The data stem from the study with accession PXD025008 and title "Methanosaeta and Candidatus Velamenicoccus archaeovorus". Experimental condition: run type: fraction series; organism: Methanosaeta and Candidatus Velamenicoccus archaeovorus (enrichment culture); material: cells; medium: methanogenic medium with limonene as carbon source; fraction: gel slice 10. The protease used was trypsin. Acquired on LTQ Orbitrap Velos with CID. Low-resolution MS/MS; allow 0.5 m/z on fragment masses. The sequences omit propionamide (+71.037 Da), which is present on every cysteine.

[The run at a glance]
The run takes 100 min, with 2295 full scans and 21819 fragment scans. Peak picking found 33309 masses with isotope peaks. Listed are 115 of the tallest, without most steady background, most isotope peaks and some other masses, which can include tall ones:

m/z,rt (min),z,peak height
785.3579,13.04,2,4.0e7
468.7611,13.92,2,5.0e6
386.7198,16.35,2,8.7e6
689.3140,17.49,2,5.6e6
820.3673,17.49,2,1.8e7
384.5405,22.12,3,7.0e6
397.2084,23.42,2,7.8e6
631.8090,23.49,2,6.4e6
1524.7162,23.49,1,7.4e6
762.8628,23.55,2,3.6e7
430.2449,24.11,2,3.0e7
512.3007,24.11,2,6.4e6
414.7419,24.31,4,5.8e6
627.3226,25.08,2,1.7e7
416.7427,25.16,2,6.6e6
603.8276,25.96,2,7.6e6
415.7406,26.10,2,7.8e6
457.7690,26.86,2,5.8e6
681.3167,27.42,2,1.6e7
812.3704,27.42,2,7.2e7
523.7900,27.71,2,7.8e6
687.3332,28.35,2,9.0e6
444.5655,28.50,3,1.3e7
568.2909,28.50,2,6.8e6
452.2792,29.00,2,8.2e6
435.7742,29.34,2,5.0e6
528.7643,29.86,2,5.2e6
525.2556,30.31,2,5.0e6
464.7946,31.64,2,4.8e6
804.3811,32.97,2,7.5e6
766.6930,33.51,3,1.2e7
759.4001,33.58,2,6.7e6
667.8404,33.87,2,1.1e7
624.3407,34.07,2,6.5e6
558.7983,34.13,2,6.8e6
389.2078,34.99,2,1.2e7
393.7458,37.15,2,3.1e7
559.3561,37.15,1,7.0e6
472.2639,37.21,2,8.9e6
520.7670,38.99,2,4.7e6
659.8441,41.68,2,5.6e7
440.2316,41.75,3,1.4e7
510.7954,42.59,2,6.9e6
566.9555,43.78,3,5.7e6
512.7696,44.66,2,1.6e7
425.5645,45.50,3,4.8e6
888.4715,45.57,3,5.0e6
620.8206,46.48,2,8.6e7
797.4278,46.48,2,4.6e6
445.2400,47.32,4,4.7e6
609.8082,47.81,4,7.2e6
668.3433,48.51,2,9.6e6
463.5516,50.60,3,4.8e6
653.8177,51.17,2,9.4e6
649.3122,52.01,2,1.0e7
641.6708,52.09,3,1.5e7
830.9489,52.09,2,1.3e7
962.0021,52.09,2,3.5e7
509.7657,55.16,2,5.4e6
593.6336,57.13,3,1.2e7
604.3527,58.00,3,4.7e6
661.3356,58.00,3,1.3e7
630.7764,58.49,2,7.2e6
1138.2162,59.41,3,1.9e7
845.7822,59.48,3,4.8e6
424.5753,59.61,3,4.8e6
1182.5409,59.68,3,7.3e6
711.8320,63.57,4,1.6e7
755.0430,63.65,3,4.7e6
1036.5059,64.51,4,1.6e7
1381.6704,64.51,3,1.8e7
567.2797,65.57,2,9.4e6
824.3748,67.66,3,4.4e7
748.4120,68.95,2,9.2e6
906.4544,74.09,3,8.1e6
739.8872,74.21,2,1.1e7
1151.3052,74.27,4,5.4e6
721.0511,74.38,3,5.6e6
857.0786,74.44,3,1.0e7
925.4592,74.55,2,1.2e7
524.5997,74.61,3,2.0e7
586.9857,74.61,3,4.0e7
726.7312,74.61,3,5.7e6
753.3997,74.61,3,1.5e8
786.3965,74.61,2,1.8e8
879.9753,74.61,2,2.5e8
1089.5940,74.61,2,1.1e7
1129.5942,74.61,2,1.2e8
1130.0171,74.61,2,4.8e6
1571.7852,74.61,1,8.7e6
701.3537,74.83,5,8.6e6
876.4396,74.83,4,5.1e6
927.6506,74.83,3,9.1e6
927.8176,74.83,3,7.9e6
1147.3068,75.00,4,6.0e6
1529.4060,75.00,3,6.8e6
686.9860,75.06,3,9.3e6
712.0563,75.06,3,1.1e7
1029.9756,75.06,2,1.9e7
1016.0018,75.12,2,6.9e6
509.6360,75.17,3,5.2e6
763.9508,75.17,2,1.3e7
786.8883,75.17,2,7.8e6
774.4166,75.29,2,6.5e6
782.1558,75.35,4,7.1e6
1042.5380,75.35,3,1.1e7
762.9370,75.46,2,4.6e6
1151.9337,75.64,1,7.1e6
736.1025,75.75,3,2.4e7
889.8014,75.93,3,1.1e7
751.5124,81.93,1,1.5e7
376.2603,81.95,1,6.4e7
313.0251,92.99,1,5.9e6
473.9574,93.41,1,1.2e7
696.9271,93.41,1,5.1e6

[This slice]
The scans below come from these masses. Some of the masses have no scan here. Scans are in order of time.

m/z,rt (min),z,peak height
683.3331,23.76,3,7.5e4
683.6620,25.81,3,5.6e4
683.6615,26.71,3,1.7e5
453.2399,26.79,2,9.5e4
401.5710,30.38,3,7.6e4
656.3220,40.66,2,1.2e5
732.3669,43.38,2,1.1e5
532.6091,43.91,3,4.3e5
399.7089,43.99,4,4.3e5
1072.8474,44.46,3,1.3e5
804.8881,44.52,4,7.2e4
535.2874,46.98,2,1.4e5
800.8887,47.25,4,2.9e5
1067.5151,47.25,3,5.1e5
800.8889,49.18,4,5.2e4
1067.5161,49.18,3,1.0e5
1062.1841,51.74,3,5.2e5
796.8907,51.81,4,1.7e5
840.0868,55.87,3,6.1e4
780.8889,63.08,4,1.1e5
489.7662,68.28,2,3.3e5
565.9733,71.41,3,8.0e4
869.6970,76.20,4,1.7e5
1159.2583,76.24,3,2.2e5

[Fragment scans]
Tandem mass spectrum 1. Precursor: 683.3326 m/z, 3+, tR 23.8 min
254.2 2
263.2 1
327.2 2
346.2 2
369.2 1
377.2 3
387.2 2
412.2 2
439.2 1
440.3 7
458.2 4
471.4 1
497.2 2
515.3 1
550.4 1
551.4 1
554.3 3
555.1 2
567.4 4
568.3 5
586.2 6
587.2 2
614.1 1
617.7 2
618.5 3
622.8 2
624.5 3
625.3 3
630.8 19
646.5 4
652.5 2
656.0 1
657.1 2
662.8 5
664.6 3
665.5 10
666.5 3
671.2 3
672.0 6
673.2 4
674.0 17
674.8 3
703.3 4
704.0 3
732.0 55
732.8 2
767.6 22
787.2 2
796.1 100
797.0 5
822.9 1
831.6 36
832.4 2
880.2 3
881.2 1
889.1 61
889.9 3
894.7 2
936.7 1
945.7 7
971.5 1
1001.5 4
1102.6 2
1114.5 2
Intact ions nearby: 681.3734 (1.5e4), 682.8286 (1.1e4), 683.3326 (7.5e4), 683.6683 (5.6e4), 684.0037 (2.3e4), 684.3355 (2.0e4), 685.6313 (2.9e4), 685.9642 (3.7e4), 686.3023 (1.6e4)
Peak labels: y13++ = 646.5 | y14++ = 703.3 | y15++ = 732.0 | y16++ = 767.6 | y17++ = 796.1 | y18++ = 831.6 | y19++ = 889.1 | y20++ = 945.7 | y20+++ = 630.8 | b5 = 458.2 | b7 = 586.2 | b5-H2O = 440.3 | b6-H2O = 497.2 | b7-H2O = 568.3 | b7 isotope = 587.2
Best match: GTIDAGAGNGSSVAVSADKENK
P(correct): 99%

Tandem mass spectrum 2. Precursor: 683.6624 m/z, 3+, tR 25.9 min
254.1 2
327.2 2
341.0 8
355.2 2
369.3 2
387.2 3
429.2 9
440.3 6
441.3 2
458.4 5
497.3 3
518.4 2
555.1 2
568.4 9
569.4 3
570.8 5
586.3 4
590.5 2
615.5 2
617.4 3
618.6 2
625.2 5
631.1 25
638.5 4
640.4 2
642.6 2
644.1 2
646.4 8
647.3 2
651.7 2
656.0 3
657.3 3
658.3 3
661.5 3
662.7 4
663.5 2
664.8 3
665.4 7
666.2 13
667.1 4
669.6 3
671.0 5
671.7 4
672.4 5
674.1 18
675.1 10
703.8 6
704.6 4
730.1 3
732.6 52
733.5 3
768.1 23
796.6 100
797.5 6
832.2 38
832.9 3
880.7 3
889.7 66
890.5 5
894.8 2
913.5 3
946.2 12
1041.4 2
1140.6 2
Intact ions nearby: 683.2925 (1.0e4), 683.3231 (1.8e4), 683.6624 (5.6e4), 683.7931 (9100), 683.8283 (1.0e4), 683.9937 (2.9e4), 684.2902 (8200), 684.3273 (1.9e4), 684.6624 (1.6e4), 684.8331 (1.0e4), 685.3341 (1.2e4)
Compared with scan 1, the neutral mass is about 0.99 Da heavier. Shared peaks include that scan's b5, b7, y13++ and y20+++.
Peak labels: y4 = 518.4 | y13++ = 646.4 | y15++ = 732.6 | y16++ = 768.1 | y17++ = 796.6 | y18++ = 832.2 | y19++ = 889.7 | y20++ = 946.2 | y20+++ = 631.1 | b4 = 387.2 | b5 = 458.4 | b7 = 586.3 | b4-H2O = 369.3 | b5-H2O = 440.3 | b6-H2O = 497.3 | b7-H2O = 568.4 | b5-H2O isotope = 441.3 | b7-H2O isotope = 569.4
Best match: GTIDAGAGN(deam)GSSVAVSADKENK
P(correct): 98%

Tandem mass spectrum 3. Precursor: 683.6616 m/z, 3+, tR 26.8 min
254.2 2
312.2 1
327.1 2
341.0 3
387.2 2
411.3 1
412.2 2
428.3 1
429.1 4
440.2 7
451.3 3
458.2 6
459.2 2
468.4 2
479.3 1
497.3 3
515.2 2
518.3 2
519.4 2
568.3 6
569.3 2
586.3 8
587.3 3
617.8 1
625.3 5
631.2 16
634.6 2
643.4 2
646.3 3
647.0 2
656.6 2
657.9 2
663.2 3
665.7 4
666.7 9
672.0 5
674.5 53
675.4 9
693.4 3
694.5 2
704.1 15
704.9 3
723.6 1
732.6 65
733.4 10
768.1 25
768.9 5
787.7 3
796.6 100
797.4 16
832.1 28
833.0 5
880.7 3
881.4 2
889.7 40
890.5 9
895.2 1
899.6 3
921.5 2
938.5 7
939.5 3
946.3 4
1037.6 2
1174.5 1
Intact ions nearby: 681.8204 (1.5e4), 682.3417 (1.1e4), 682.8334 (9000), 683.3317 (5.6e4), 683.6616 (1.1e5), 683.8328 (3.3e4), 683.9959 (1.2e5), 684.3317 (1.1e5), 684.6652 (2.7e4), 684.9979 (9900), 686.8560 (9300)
Same precursor as scan 2. The peaks in common include that scan's y13++, y15++, y16++, y17++, y18++, y19++, y20++ and y20+++.
Peak labels: y13++ = 646.3 | y14++ = 704.1 | y15++ = 732.6 | y16++ = 768.1 | y17++ = 796.6 | y18++ = 832.1 | y19++ = 889.7 | y20++ = 946.3 | y20+++ = 631.2 | b4 = 387.2 | b5 = 458.2 | b6 = 515.2 | b7 = 586.3 | b5-H2O = 440.2 | b6-H2O = 497.3 | b7-H2O = 568.3 | b5 isotope = 459.2 | b7-H2O isotope = 569.3 | b7 isotope = 587.3
Best match: GTIDAGAGN(deam)GSSVAVSADKENK
P(correct): 90%

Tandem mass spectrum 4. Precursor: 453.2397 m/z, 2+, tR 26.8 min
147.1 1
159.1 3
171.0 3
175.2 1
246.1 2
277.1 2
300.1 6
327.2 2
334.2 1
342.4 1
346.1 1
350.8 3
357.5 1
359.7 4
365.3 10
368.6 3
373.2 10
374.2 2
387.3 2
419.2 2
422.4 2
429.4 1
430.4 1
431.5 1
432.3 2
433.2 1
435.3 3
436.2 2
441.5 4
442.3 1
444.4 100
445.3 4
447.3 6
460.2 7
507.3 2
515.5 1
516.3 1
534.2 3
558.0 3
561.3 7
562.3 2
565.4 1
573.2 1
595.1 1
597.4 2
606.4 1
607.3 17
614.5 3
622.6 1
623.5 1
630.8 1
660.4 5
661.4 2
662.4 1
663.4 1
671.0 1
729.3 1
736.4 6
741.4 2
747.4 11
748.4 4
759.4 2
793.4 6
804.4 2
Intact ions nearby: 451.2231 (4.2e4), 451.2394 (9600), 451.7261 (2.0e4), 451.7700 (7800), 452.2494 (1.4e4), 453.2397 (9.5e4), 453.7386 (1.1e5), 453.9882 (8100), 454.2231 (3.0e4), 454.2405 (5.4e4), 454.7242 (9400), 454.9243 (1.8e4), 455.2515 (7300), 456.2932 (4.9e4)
Peak labels: y3 = 432.3 | y4 = 561.3 | y6 = 747.4 | b3 = 246.1 | b7 = 759.4 | y6-H2O++ = 365.3 | p-H2O++ = 444.4 | y4 isotope = 562.3 | y6 isotope = 748.4
Best match: TGSVEWVK
P(correct): 99%

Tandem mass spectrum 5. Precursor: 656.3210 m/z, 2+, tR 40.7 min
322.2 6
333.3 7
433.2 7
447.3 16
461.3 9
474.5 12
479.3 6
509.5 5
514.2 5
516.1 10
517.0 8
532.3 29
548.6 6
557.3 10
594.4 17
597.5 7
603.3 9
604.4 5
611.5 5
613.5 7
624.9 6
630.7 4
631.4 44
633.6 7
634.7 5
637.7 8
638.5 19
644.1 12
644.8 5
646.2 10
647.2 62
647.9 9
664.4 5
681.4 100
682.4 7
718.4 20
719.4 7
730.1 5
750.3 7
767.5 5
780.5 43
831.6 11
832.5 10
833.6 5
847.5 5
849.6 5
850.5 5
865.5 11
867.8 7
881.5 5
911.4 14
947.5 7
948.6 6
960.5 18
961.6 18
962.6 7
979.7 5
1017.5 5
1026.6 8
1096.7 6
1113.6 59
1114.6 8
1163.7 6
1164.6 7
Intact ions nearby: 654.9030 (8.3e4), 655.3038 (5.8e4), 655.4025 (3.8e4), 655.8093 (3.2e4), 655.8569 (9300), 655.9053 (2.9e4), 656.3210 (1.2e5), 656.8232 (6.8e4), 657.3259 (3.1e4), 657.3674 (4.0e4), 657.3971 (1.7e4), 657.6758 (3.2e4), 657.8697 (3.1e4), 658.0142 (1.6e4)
Peak labels: y3 = 333.3 | y4 = 447.3 | y5 = 594.4 | y6 = 681.4 | y7 = 780.5 | y8 = 911.4 | y9 = 1026.6 | y10 = 1113.6 | y10++ = 557.3 | b5 = 532.3 | b6 = 631.4 | b7 = 718.4 | b8 = 865.5 | b9 = 979.7 | y6-NH3 = 664.4 | b5-H2O = 514.2 | b6-H2O = 613.5 | b8-H2O = 847.5 | b9-H2O = 961.6 | a6 = 603.3 | p-H2O++ = 647.2 | y6 isotope = 682.4 | b7 isotope = 719.4 | y10 isotope = 1114.6
Best match: VVSDMVSFNSAR
P(correct): 99%

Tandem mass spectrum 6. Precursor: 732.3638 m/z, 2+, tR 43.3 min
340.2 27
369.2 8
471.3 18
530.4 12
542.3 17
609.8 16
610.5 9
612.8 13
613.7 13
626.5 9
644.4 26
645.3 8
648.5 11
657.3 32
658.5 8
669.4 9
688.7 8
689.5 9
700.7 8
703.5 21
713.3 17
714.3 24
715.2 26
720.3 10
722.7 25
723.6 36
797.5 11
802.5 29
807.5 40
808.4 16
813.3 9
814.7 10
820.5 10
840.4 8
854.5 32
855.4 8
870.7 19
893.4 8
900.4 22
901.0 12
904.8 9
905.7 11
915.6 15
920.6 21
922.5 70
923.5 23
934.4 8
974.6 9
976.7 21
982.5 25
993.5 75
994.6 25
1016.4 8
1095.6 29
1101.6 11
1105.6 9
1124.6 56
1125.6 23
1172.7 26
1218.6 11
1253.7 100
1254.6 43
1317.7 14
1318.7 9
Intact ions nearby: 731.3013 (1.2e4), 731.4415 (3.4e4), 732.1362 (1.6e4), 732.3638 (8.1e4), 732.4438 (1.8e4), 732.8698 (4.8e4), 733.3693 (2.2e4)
Peak labels: y5 = 530.4 | y6 = 644.4 | y7 = 807.5 | y8 = 922.5 | y9 = 993.5 | y10 = 1124.6 | y11 = 1253.7 | b3 = 340.2 | b4 = 471.3 | b5 = 542.3 | b6 = 657.3 | b7 = 820.5 | b8 = 934.4 | b10 = 1105.6 | b11 = 1218.6 | b12 = 1317.7 | p-H2O++ = 723.6 | y6 isotope = 645.3 | y7 isotope = 808.4 | y8 isotope = 923.5 | y9 isotope = 994.6 | y10 isotope = 1125.6 | y11 isotope = 1254.6 | b12 isotope = 1318.7
Best match: PIEMADYNGNLVK
P(correct): 99%

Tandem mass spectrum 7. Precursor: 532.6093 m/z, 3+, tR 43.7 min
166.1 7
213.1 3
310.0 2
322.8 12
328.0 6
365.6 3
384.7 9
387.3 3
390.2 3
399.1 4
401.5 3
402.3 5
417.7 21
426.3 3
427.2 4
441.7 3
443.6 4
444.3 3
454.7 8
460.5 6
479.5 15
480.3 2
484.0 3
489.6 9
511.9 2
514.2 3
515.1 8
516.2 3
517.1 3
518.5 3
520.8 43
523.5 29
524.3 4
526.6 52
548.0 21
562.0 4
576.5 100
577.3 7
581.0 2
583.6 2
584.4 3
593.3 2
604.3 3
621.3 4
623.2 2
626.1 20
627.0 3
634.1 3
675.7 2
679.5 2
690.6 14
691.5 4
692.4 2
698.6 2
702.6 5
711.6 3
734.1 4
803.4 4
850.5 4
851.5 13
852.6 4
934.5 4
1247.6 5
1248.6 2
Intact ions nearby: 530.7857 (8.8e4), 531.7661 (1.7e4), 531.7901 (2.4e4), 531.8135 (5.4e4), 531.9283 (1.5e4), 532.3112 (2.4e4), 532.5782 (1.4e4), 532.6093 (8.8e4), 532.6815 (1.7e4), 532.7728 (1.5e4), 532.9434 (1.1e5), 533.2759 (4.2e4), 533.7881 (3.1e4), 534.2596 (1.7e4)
Peak labels: y5++ = 322.8 | y8++ = 479.5 | y9++ = 548.0 | y10++ = 576.5 | y10+++ = 384.7 | y11++ = 626.1 | y11+++ = 417.7 | y12++ = 690.6 | y13++ = 734.1 | y13+++ = 489.6 | b3-H2O = 328.0 | b4-H2O = 427.2 | b6-H2O = 621.3 | b9-H2O = 934.5 | b12-H2O = 1247.6 | p-H2O+++ = 526.6 | b12-H2O isotope = 1248.6
Best match: ESEVGHAIEAIERR
P(correct): 99%

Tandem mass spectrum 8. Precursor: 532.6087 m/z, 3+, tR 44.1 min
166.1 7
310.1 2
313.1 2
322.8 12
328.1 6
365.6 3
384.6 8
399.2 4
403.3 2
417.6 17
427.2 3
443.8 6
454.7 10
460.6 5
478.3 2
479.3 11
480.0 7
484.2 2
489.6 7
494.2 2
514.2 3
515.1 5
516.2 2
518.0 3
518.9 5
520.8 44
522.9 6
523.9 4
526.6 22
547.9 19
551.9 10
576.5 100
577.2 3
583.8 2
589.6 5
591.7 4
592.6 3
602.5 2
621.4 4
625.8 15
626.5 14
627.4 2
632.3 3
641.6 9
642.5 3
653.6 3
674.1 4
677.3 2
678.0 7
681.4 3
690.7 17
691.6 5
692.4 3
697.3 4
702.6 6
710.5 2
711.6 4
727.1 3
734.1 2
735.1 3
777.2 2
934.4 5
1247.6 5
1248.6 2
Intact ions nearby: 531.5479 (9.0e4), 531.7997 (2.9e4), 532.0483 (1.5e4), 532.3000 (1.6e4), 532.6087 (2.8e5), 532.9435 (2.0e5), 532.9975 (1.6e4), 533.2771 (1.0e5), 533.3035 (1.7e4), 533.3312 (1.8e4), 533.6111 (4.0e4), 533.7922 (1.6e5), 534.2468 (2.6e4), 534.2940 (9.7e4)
The same precursor as scan 7 and at about the same time. Shared peaks include scan 7's y5++, y8++, y9++, y10++, y11++, y11+++, y12++ and y13++.
Peak labels: y5++ = 322.8 | y7++ = 443.8 | y8++ = 479.3 | y9++ = 547.9 | y10++ = 576.5 | y11++ = 625.8 | y11+++ = 417.6 | y12++ = 690.7 | y13++ = 734.1 | y12-H2O+++ = 454.7 | b3-H2O = 328.1 | b4-H2O = 427.2 | b9-H2O = 934.4 | b12-H2O = 1247.6 | p-H2O+++ = 526.6 | b12-H2O isotope = 1248.6
Best match: ESEVGHAIEAIERR
P(correct): 99%

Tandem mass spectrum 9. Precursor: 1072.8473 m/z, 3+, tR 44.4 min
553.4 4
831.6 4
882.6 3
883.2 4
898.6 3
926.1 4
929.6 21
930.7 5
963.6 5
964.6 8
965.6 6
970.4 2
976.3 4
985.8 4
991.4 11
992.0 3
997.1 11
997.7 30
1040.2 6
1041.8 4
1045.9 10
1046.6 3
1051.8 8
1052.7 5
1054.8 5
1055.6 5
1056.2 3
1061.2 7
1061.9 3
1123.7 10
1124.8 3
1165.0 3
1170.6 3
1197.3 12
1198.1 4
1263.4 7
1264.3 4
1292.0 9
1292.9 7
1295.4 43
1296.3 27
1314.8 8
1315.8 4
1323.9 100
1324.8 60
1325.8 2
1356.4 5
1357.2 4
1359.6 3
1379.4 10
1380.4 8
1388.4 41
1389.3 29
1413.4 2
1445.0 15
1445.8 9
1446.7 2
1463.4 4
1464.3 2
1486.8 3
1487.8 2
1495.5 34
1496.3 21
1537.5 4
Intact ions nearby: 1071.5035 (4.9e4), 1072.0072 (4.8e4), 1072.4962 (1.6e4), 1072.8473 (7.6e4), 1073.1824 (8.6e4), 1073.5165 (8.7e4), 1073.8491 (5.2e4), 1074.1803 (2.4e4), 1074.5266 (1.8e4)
Peak labels: y12 = 1170.6 | y18++ = 929.6 | y22++ = 1123.7 | y23++ = 1197.3 | y25++ = 1295.4 | y26++ = 1323.9 | y27++ = 1388.4 | y28++ = 1445.0 | y29++ = 1495.5 | y29+++ = 997.1 | b13 = 1359.6 | y27-H2O++ = 1379.4 | y29-H2O+++ = 991.4 | b5-H2O = 553.4
Best match: VQTLEGPVM(ox)TSEAPVSFEKESSGATAATM(ox)TK
P(correct): 90%

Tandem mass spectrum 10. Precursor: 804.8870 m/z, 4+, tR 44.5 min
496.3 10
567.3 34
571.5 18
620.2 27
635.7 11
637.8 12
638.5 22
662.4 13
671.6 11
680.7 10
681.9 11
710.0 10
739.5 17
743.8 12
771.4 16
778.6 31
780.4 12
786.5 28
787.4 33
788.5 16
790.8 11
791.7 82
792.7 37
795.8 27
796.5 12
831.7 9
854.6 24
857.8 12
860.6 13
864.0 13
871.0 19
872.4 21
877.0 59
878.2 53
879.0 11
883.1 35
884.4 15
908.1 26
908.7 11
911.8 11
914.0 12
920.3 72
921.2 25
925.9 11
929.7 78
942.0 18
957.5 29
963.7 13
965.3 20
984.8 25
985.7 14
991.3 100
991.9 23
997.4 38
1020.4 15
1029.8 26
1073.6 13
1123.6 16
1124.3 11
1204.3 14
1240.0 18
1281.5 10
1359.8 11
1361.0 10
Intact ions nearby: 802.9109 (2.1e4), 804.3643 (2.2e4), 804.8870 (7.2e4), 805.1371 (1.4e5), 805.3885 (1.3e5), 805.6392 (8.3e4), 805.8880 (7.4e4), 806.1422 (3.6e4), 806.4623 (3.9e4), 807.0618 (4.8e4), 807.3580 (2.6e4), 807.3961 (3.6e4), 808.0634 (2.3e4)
The same neutral mass as scan 9, at another charge and at about the same time. The peaks in common include scan 9's b13, y18++ and y29+++.
Peak labels: y4 = 496.3 | y5 = 567.3 | y6 = 638.5 | y7 = 739.5 | y18++ = 929.7 | y19++ = 965.3 | y20++ = 1029.8 | y25+++ = 864.0 | y26+++ = 883.1 | y28+++ = 963.7 | y29+++ = 997.4 | b13 = 1359.8 | b15++ = 778.6 | b23++ = 1204.3 | y16++ or y24+++ = 831.7
Best match: VQTLEGPVM(ox)TSEAPVSFEKESSGATAATM(ox)TK
P(correct): 99%

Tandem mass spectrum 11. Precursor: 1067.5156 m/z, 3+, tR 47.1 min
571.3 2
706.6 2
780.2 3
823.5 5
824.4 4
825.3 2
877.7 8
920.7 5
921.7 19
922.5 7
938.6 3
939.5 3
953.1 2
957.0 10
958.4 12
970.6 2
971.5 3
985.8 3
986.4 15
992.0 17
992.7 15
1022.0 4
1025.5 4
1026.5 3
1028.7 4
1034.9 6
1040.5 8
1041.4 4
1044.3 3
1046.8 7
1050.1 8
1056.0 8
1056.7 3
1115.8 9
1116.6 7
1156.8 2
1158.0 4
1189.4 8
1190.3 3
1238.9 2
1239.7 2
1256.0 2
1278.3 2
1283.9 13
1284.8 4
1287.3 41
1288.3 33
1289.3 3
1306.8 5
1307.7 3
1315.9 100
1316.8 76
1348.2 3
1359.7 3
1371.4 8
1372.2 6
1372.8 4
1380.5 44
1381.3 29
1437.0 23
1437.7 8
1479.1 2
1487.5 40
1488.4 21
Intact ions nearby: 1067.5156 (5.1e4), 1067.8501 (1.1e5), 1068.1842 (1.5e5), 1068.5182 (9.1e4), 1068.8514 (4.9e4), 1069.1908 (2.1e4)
Against scan 10, this peptide measures about 15.99 Da lighter. Shared peaks include that scan's b13. Shifted by that mass, divided by the ion's charge: scan 10's y18++ to 921.7, y19++ to 957.0, y26+++ to 877.7, y28+++ to 958.4, y29+++ to 992.0.
Peak labels: y10 = 938.6 | y11 = 1025.5 | y16++ = 823.5 | y18++ = 921.7 | y19++ = 957.0 | y22++ = 1115.8 | y25++ = 1287.3 | y26++ = 1315.9 | y26+++ = 877.7 | y27++ = 1380.5 | y28++ = 1437.0 | y28+++ = 958.4 | y29++ = 1487.5 | y29+++ = 992.0 | b5 = 571.3 | b9 = 971.5 | b13 = 1359.7 | b24++ = 1239.7 | y21-H2O++ = 1056.0 | y11 isotope = 1026.5
Best match: VQTLEGPVM(ox)TSEAPVSFEKESSGATAATMTK
P(correct): 99%

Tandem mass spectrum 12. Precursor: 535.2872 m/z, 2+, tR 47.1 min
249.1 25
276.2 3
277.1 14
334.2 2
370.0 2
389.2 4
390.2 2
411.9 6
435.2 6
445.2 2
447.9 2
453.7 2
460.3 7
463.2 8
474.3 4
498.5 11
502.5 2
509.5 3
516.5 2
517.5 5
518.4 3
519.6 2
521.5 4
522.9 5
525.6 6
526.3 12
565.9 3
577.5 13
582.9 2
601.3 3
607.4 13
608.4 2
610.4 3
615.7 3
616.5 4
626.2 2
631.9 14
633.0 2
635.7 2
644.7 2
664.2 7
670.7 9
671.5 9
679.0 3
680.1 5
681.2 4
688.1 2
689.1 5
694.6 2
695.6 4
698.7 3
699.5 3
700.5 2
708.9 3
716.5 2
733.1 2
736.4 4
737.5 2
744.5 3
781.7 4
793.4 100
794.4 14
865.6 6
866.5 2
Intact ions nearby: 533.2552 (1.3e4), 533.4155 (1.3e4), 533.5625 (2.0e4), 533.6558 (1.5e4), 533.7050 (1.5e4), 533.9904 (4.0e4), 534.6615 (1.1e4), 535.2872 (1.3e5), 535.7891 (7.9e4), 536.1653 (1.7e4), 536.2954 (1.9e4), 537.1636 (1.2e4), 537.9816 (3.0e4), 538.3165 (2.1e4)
Peak labels: y2 = 276.2 | y3 = 389.2 | y4 = 460.3 | y5 = 607.4 | y6 = 736.4 | y7 = 793.4 | b2 = 277.1 | b3 = 334.2 | b4 = 463.2 | b5 = 610.4 | b4-H2O = 445.2 | a2 = 249.1 | p-H2O++ = 526.3 | y5 isotope = 608.4 | y6 isotope = 737.5
Best match: YLGEFALTR
P(correct): 99%

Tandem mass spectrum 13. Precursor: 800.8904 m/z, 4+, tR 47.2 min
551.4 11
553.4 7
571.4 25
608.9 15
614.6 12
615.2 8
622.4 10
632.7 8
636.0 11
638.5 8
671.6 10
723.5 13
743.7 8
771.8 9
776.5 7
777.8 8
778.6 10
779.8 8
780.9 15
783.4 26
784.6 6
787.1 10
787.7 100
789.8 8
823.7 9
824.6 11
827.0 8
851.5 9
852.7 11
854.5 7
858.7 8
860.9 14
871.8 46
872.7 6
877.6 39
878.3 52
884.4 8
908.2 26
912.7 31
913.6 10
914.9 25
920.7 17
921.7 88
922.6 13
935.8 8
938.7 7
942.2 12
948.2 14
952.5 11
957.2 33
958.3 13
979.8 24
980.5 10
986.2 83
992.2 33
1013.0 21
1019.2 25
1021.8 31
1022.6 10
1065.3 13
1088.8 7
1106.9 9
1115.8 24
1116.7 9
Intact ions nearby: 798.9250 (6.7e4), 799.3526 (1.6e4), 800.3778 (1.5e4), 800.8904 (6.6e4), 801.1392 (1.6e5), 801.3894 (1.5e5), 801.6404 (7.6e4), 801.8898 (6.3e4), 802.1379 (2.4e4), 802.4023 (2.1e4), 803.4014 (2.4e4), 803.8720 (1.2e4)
The same neutral mass as scan 11, at another charge and at about the same time. Recurring here: that scan's b5, y18++, y19++, y22++, y26+++ and y29+++.
Peak labels: y5 = 551.4 | y6 = 622.4 | y7 = 723.5 | y9 = 851.5 | y18++ = 921.7 | y19++ = 957.2 | y19+++ = 638.5 | y20++ = 1021.8 | y21++ = 1065.3 | y22++ = 1115.8 | y26+++ = 877.6 | y29+++ = 992.2 | b5 = 571.4 | b8 = 824.6 | b15++ = 778.6 | b20++ = 1088.8 | y8-H2O = 776.5 | b5-H2O = 553.4
Best match: VQTLEGPVM(ox)TSEAPVSFEKESSGATAATMTK
P(correct): 99%

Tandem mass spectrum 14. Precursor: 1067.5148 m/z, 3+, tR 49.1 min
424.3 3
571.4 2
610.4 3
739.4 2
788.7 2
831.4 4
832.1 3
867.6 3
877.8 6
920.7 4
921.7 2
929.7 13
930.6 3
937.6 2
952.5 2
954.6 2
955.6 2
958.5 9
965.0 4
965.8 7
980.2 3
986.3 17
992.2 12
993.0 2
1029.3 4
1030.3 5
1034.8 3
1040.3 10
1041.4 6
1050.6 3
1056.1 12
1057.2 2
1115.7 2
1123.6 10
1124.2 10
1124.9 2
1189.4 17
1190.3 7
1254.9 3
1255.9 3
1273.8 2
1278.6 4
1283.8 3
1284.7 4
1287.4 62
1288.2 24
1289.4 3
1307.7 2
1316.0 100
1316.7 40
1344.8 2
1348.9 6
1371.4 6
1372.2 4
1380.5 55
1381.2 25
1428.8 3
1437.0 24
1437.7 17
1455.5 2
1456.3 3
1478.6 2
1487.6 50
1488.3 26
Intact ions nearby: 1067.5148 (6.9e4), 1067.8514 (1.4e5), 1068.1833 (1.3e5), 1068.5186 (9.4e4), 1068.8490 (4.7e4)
The same precursor as scan 11, but 2 min later. A modification may sit on another residue here, which would move the fragments between the two sites. Recurring here: that scan's b5, y25++, y26++, y27++, y28++, y28+++, y29++ and y29+++.
Peak labels: y7 = 739.4 | y9 = 867.6 | y10 = 954.6 | y16++ = 831.4 | y18++ = 929.7 | y19++ = 965.0 | y22++ = 1123.6 | y23++ = 1189.4 | y25++ = 1287.4 | y26++ = 1316.0 | y27++ = 1380.5 | y28++ = 1437.0 | y28+++ = 958.5 | y29++ = 1487.6 | y29+++ = 992.2 | b5 = 571.4 | b9 = 955.6 | b21++ = 1124.2 | b4-H2O = 424.3 | b6-H2O = 610.4
Best match: VQTLEGPVMTSEAPVSFEKESSGATAATM(ox)TK
P(correct): 99%

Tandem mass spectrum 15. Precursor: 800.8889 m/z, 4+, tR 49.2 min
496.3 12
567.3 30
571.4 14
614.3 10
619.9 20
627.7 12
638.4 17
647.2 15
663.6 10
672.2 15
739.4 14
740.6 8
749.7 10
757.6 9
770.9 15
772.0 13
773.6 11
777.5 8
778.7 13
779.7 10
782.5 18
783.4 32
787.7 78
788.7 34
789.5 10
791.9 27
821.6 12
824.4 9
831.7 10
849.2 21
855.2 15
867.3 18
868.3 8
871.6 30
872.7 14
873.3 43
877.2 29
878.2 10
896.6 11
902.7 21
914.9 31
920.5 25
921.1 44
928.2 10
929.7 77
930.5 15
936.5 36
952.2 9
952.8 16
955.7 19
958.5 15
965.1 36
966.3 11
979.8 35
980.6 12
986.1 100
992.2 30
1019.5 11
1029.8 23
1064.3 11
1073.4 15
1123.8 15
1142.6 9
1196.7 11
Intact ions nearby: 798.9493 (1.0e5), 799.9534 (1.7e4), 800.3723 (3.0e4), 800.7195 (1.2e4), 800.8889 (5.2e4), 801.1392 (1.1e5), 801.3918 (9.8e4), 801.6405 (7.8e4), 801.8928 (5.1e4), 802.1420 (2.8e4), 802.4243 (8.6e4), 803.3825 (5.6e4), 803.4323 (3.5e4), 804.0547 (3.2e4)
Same neutral mass as scan 14, in a different charge state and at about the same time. The peaks in common include scan 14's b5, y7, y9, y16++, y18++, y19++, y22++ and y29+++.
Peak labels: y4 = 496.3 | y5 = 567.3 | y6 = 638.4 | y7 = 739.4 | y9 = 867.3 | y15++ = 787.7 | y16++ = 831.7 | y18++ = 929.7 | y19++ = 965.1 | y20++ = 1029.8 | y21++ = 1073.4 | y22++ = 1123.8 | y29+++ = 992.2 | b5 = 571.4 | b8 = 824.4 | b18++ = 952.2 | y9 isotope = 868.3
Best match: VQTLEGPVMTSEAPVSFEKESSGATAATM(ox)TK
P(correct): 99%

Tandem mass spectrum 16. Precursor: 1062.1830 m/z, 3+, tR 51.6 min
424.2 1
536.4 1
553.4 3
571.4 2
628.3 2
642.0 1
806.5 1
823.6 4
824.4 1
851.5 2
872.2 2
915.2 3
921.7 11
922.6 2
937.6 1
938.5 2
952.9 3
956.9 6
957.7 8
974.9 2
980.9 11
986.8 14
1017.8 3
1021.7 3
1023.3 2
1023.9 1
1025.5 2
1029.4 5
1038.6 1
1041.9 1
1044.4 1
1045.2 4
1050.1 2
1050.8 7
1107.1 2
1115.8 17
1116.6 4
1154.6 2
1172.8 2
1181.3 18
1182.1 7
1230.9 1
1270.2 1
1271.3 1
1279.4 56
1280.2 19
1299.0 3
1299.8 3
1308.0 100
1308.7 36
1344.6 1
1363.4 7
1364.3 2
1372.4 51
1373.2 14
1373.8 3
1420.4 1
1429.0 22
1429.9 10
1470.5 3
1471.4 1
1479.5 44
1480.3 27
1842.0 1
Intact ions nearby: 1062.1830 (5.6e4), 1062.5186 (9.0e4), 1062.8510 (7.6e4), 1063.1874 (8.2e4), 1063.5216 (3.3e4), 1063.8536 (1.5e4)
Relative to scan 14, this peptide measures about 16.00 Da lighter. Recurring here: that scan's b5. Moved by the same mass, divided by the ion's charge: that scan's y16++ to 823.6, y18++ to 921.7, y19++ to 956.9, y22++ to 1115.8, y23++ to 1181.3.
Peak labels: y16++ = 823.6 | y18++ = 921.7 | y19++ = 956.9 | y20++ = 1021.7 | y22++ = 1115.8 | y23++ = 1181.3 | y25++ = 1279.4 | y26++ = 1308.0 | y26+++ = 872.2 | y27++ = 1372.4 | y27+++ = 915.2 | y28++ = 1429.0 | y28+++ = 952.9 | y29++ = 1479.5 | y29+++ = 986.8 | y30+++ = 1029.4 | b5 = 571.4 | b6 = 628.3 | b5-H2O = 553.4 | b26-H2O++ = 1308.7 | y29-H2O+++ or y29-NH3+++ = 980.9
Best match: VQTLEGPVMTSEAPVSFEKESSGATAATMTK
P(correct): 99%

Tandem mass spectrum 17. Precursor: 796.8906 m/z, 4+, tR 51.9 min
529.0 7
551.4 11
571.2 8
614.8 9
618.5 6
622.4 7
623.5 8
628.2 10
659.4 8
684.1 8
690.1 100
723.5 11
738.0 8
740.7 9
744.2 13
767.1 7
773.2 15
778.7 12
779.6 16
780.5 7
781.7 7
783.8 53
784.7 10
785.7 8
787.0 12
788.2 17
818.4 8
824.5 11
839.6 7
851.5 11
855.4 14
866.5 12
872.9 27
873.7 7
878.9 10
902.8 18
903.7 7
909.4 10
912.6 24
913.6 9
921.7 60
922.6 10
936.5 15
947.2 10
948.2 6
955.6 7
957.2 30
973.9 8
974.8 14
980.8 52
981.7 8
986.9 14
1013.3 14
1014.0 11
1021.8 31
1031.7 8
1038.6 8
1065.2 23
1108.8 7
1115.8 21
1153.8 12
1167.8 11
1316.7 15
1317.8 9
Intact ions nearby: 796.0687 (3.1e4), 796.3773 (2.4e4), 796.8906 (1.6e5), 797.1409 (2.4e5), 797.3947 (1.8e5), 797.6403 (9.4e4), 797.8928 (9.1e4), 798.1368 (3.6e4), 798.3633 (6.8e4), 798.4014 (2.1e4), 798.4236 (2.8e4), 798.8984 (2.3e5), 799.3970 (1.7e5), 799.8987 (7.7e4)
The same neutral mass as scan 16, in a different charge state and at about the same time. Recurring here: that scan's b5, b6, y18++, y19++ and y20++.
Peak labels: y5 = 551.4 | y6 = 622.4 | y7 = 723.5 | y9 = 851.5 | y17++ = 872.9 | y18++ = 921.7 | y18+++ = 614.8 | y19++ = 957.2 | y20++ = 1021.8 | y21++ = 1065.2 | b5 = 571.2 | b6 = 628.2 | b8 = 824.5 | b9 = 955.6 | b22++ = 1167.8 | b10-H2O = 1038.6
Best match: VQTLEGPVMTSEAPVSFEKESSGATAATMTK
P(correct): 99%

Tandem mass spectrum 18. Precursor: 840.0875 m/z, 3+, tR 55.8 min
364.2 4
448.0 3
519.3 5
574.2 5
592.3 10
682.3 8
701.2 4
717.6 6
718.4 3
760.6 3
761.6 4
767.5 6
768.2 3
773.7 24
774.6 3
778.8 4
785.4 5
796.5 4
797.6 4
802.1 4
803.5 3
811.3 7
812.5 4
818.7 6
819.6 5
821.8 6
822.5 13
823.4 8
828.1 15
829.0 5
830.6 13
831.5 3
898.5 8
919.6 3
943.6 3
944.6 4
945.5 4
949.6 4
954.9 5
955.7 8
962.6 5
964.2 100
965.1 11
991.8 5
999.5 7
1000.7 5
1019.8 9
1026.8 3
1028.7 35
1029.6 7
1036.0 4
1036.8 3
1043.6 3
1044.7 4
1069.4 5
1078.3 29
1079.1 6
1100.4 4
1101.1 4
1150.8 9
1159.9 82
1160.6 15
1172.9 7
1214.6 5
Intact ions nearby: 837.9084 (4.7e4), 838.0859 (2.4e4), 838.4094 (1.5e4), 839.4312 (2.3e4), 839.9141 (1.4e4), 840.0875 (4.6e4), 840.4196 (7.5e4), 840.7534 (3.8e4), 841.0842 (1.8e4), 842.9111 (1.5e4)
Peak labels: y5 = 519.3 | y6 = 682.3 | y8 = 898.5 | y9 = 999.5 | y11 = 1214.6 | y14++ = 785.4 | y17++ = 964.2 | y18++ = 1028.7 | y19++ = 1078.3 | y20++ = 1159.9 | y20+++ = 773.7 | b3 = 364.2 | b5 = 592.3 | b8 = 949.6 | b13++ = 760.6 | y18-H2O++ = 1019.8 | y20-H2O++ = 1150.8
Best match: TVYVEPFINKINTTSEYAEGSR
P(correct): 99%

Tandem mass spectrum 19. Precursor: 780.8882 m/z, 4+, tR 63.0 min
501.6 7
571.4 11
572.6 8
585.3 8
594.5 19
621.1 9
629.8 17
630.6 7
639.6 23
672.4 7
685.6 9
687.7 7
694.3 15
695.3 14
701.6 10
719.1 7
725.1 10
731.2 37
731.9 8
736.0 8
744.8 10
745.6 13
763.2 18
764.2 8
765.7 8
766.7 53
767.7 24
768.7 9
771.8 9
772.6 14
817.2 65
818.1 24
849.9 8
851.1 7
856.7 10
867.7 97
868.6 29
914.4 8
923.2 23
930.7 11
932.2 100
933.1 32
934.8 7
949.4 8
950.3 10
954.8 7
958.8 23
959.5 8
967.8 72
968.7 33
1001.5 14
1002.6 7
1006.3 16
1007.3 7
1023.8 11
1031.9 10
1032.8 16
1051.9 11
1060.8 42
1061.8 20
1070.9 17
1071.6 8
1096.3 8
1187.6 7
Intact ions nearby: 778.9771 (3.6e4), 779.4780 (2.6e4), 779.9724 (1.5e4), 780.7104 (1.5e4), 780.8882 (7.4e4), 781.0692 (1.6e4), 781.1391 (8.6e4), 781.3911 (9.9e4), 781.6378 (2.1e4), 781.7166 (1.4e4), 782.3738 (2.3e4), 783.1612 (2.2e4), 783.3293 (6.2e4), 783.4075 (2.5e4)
Peak labels: y6 = 745.6 | y14++ = 766.7 | y16++ = 867.7 | y17++ = 932.2 | y19++ = 1031.9 | y20++ = 1060.8 | y21++ = 1096.3 | b5 = 571.4 | b6 = 672.4 | b9 = 1001.5 | b12++ = 629.8 | b13++ = 694.3 | b14++ = 744.8 | b14-H2O++ = 736.0 | b11++ or y10++ = 594.5 | y21+++ or y13++ = 731.2 | y15++ or y23+++ = 817.2 | y18++ or b19++ = 967.8 | b9 isotope = 1002.6
Best match: LKEAETEEAGEAETTASSVIEAEEEVIKK
P(correct): 99%

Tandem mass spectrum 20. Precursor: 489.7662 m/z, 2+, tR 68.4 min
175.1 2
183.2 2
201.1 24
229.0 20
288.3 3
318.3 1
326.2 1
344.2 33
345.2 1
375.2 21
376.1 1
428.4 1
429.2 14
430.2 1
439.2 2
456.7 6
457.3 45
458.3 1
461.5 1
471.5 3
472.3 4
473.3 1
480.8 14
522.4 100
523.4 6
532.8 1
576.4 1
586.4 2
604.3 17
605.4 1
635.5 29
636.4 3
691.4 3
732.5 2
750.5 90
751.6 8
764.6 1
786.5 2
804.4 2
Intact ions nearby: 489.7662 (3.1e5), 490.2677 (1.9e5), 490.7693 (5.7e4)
Peak labels: y1 = 175.1 | y2 = 288.3 | y3 = 375.2 | y4 = 522.4 | y5 = 635.5 | y6 = 750.5 | b2 = 229.0 | b3 = 344.2 | b4 = 457.3 | b5 = 604.3 | b6 = 691.4 | b7 = 804.4 | b4-H2O = 439.2 | b5-H2O = 586.4 | b7-H2O = 786.5 | a2 = 201.1 | a4 = 429.2 | p-H2O++ = 480.8 | y3 isotope = 376.1 | b4 isotope = 458.3 | y4 isotope = 523.4 | b5 isotope = 605.4 | y5 isotope = 636.4 | y6 isotope = 751.6
Best match: DLDIFSLR
P(correct): 98%

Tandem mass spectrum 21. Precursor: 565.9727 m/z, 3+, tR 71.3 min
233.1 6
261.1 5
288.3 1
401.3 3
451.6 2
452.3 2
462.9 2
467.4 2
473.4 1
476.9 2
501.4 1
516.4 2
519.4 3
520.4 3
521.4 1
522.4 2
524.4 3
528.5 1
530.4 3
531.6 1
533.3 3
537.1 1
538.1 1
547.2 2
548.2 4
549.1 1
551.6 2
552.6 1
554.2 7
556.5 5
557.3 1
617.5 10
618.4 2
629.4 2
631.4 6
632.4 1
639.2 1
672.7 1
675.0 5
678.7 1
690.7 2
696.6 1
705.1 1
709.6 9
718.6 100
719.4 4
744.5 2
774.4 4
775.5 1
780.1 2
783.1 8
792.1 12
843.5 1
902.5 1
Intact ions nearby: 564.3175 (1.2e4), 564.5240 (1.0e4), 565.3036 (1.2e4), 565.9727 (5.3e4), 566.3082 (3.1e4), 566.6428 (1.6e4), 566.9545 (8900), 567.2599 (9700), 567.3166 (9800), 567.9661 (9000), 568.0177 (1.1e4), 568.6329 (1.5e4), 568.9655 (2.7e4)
Peak labels: y3 = 401.3 | y4 = 530.4 | y5 = 631.4 | y10++ = 617.5 | y11++ = 675.0 | y12++ = 718.6 | y13++ = 792.1 | b2 = 261.1 | b8++ = 476.9 | b9++ = 533.3 | y12-H2O++ = 709.6 | y13-H2O++ = 783.1 | b9-H2O++ = 524.4 | a2 = 233.1 | y4 isotope = 531.6 | y5 isotope = 632.4
Best match: LFSDERGFLTELIR
P(correct): 99%

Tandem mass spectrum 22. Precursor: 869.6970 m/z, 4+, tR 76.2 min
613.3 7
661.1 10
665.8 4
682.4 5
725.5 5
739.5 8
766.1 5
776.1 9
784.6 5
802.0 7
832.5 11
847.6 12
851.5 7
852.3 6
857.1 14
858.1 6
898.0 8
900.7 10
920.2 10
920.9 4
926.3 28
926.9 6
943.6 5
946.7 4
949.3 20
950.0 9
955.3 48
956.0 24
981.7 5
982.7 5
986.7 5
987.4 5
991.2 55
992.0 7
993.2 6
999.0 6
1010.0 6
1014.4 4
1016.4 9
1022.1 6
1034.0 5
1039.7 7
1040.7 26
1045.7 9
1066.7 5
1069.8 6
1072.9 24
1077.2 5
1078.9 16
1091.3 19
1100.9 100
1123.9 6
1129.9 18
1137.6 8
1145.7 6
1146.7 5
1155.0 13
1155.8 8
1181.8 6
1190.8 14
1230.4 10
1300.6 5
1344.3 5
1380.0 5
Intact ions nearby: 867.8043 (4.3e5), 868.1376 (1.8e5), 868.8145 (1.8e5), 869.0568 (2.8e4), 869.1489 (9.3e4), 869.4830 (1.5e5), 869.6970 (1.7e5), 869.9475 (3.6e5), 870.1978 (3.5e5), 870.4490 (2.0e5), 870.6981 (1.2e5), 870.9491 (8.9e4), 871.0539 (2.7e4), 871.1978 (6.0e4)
Peak labels: y14++ = 776.1 | y18++ = 991.2 | y19++ = 1040.7 | y20++ = 1091.3 | y21++ = 1155.0 | y22++ = 1190.8 | y25+++ = 926.3 | y29+++ = 1045.7 | b6 = 613.3 | b30+++ = 1100.9 | b31+++ = 1129.9 | b7-H2O = 682.4 | y12++ or y18+++ = 661.1 | y15++ or b16-H2O++ = 832.5 | y17++ or y26+++ = 955.3 | b20++ or y30+++ = 1078.9
Best match: IEVASLSPWLAQTVADMLTEGFQEKPKETVSA
P(correct): 99%

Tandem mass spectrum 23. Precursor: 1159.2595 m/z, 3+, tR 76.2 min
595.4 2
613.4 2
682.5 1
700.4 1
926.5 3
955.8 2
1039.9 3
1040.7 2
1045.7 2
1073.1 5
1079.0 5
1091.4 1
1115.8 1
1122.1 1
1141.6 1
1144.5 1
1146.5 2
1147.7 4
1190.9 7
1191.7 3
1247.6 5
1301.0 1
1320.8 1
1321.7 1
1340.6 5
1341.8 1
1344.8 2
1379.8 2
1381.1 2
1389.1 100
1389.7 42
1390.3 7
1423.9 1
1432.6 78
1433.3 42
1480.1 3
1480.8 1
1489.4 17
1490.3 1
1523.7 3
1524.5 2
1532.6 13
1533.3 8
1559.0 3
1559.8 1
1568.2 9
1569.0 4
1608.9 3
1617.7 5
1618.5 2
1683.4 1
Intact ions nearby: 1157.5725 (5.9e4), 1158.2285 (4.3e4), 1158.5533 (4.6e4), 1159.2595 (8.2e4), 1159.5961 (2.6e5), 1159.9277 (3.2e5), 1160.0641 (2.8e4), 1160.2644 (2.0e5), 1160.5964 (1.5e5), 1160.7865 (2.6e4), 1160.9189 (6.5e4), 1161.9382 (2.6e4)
Same neutral mass as scan 22, in a different charge state and at about the same time. The peaks in common include that scan's b6, y22++, y25+++ and y29+++.
Peak labels: y22++ = 1190.9 | y23++ = 1247.6 | y25++ = 1389.1 | y25+++ = 926.5 | y26++ = 1432.6 | y29++ = 1568.2 | y29+++ = 1045.7 | y30++ = 1617.7 | b6 = 613.4 | y28++ or y14-H2O = 1532.6
Best match: IEVASLSPWLAQTVADMLTEGFQEKPKETVSA
P(correct): 90%

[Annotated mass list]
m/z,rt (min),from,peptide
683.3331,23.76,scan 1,GTIDAGAGNGSSVAVSADKENK
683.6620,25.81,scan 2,GTIDAGAGN(deam)GSSVAVSADKENK
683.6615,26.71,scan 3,GTIDAGAGN(deam)GSSVAVSADKENK
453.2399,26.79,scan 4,TGSVEWVK
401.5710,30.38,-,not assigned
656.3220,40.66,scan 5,VVSDMVSFNSAR
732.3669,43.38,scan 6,PIEMADYNGNLVK
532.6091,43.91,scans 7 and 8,ESEVGHAIEAIERR
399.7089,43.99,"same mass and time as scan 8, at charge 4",ESEVGHAIEAIERR
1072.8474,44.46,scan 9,VQTLEGPVM(ox)TSEAPVSFEKESSGATAATM(ox)TK
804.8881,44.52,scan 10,VQTLEGPVM(ox)TSEAPVSFEKESSGATAATM(ox)TK
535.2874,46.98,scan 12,YLGEFALTR
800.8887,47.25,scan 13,VQTLEGPVM(ox)TSEAPVSFEKESSGATAATMTK
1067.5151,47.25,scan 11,VQTLEGPVM(ox)TSEAPVSFEKESSGATAATMTK
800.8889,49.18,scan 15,VQTLEGPVMTSEAPVSFEKESSGATAATM(ox)TK
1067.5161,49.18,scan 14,VQTLEGPVMTSEAPVSFEKESSGATAATM(ox)TK
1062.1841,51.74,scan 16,VQTLEGPVMTSEAPVSFEKESSGATAATMTK
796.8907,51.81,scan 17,VQTLEGPVMTSEAPVSFEKESSGATAATMTK
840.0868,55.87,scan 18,TVYVEPFINKINTTSEYAEGSR
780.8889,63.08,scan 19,LKEAETEEAGEAETTASSVIEAEEEVIKK
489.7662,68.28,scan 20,DLDIFSLR
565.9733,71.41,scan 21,LFSDERGFLTELIR
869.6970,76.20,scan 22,IEVASLSPWLAQTVADMLTEGFQEKPKETVSA
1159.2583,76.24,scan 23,IEVASLSPWLAQTVADMLTEGFQEKPKETVSA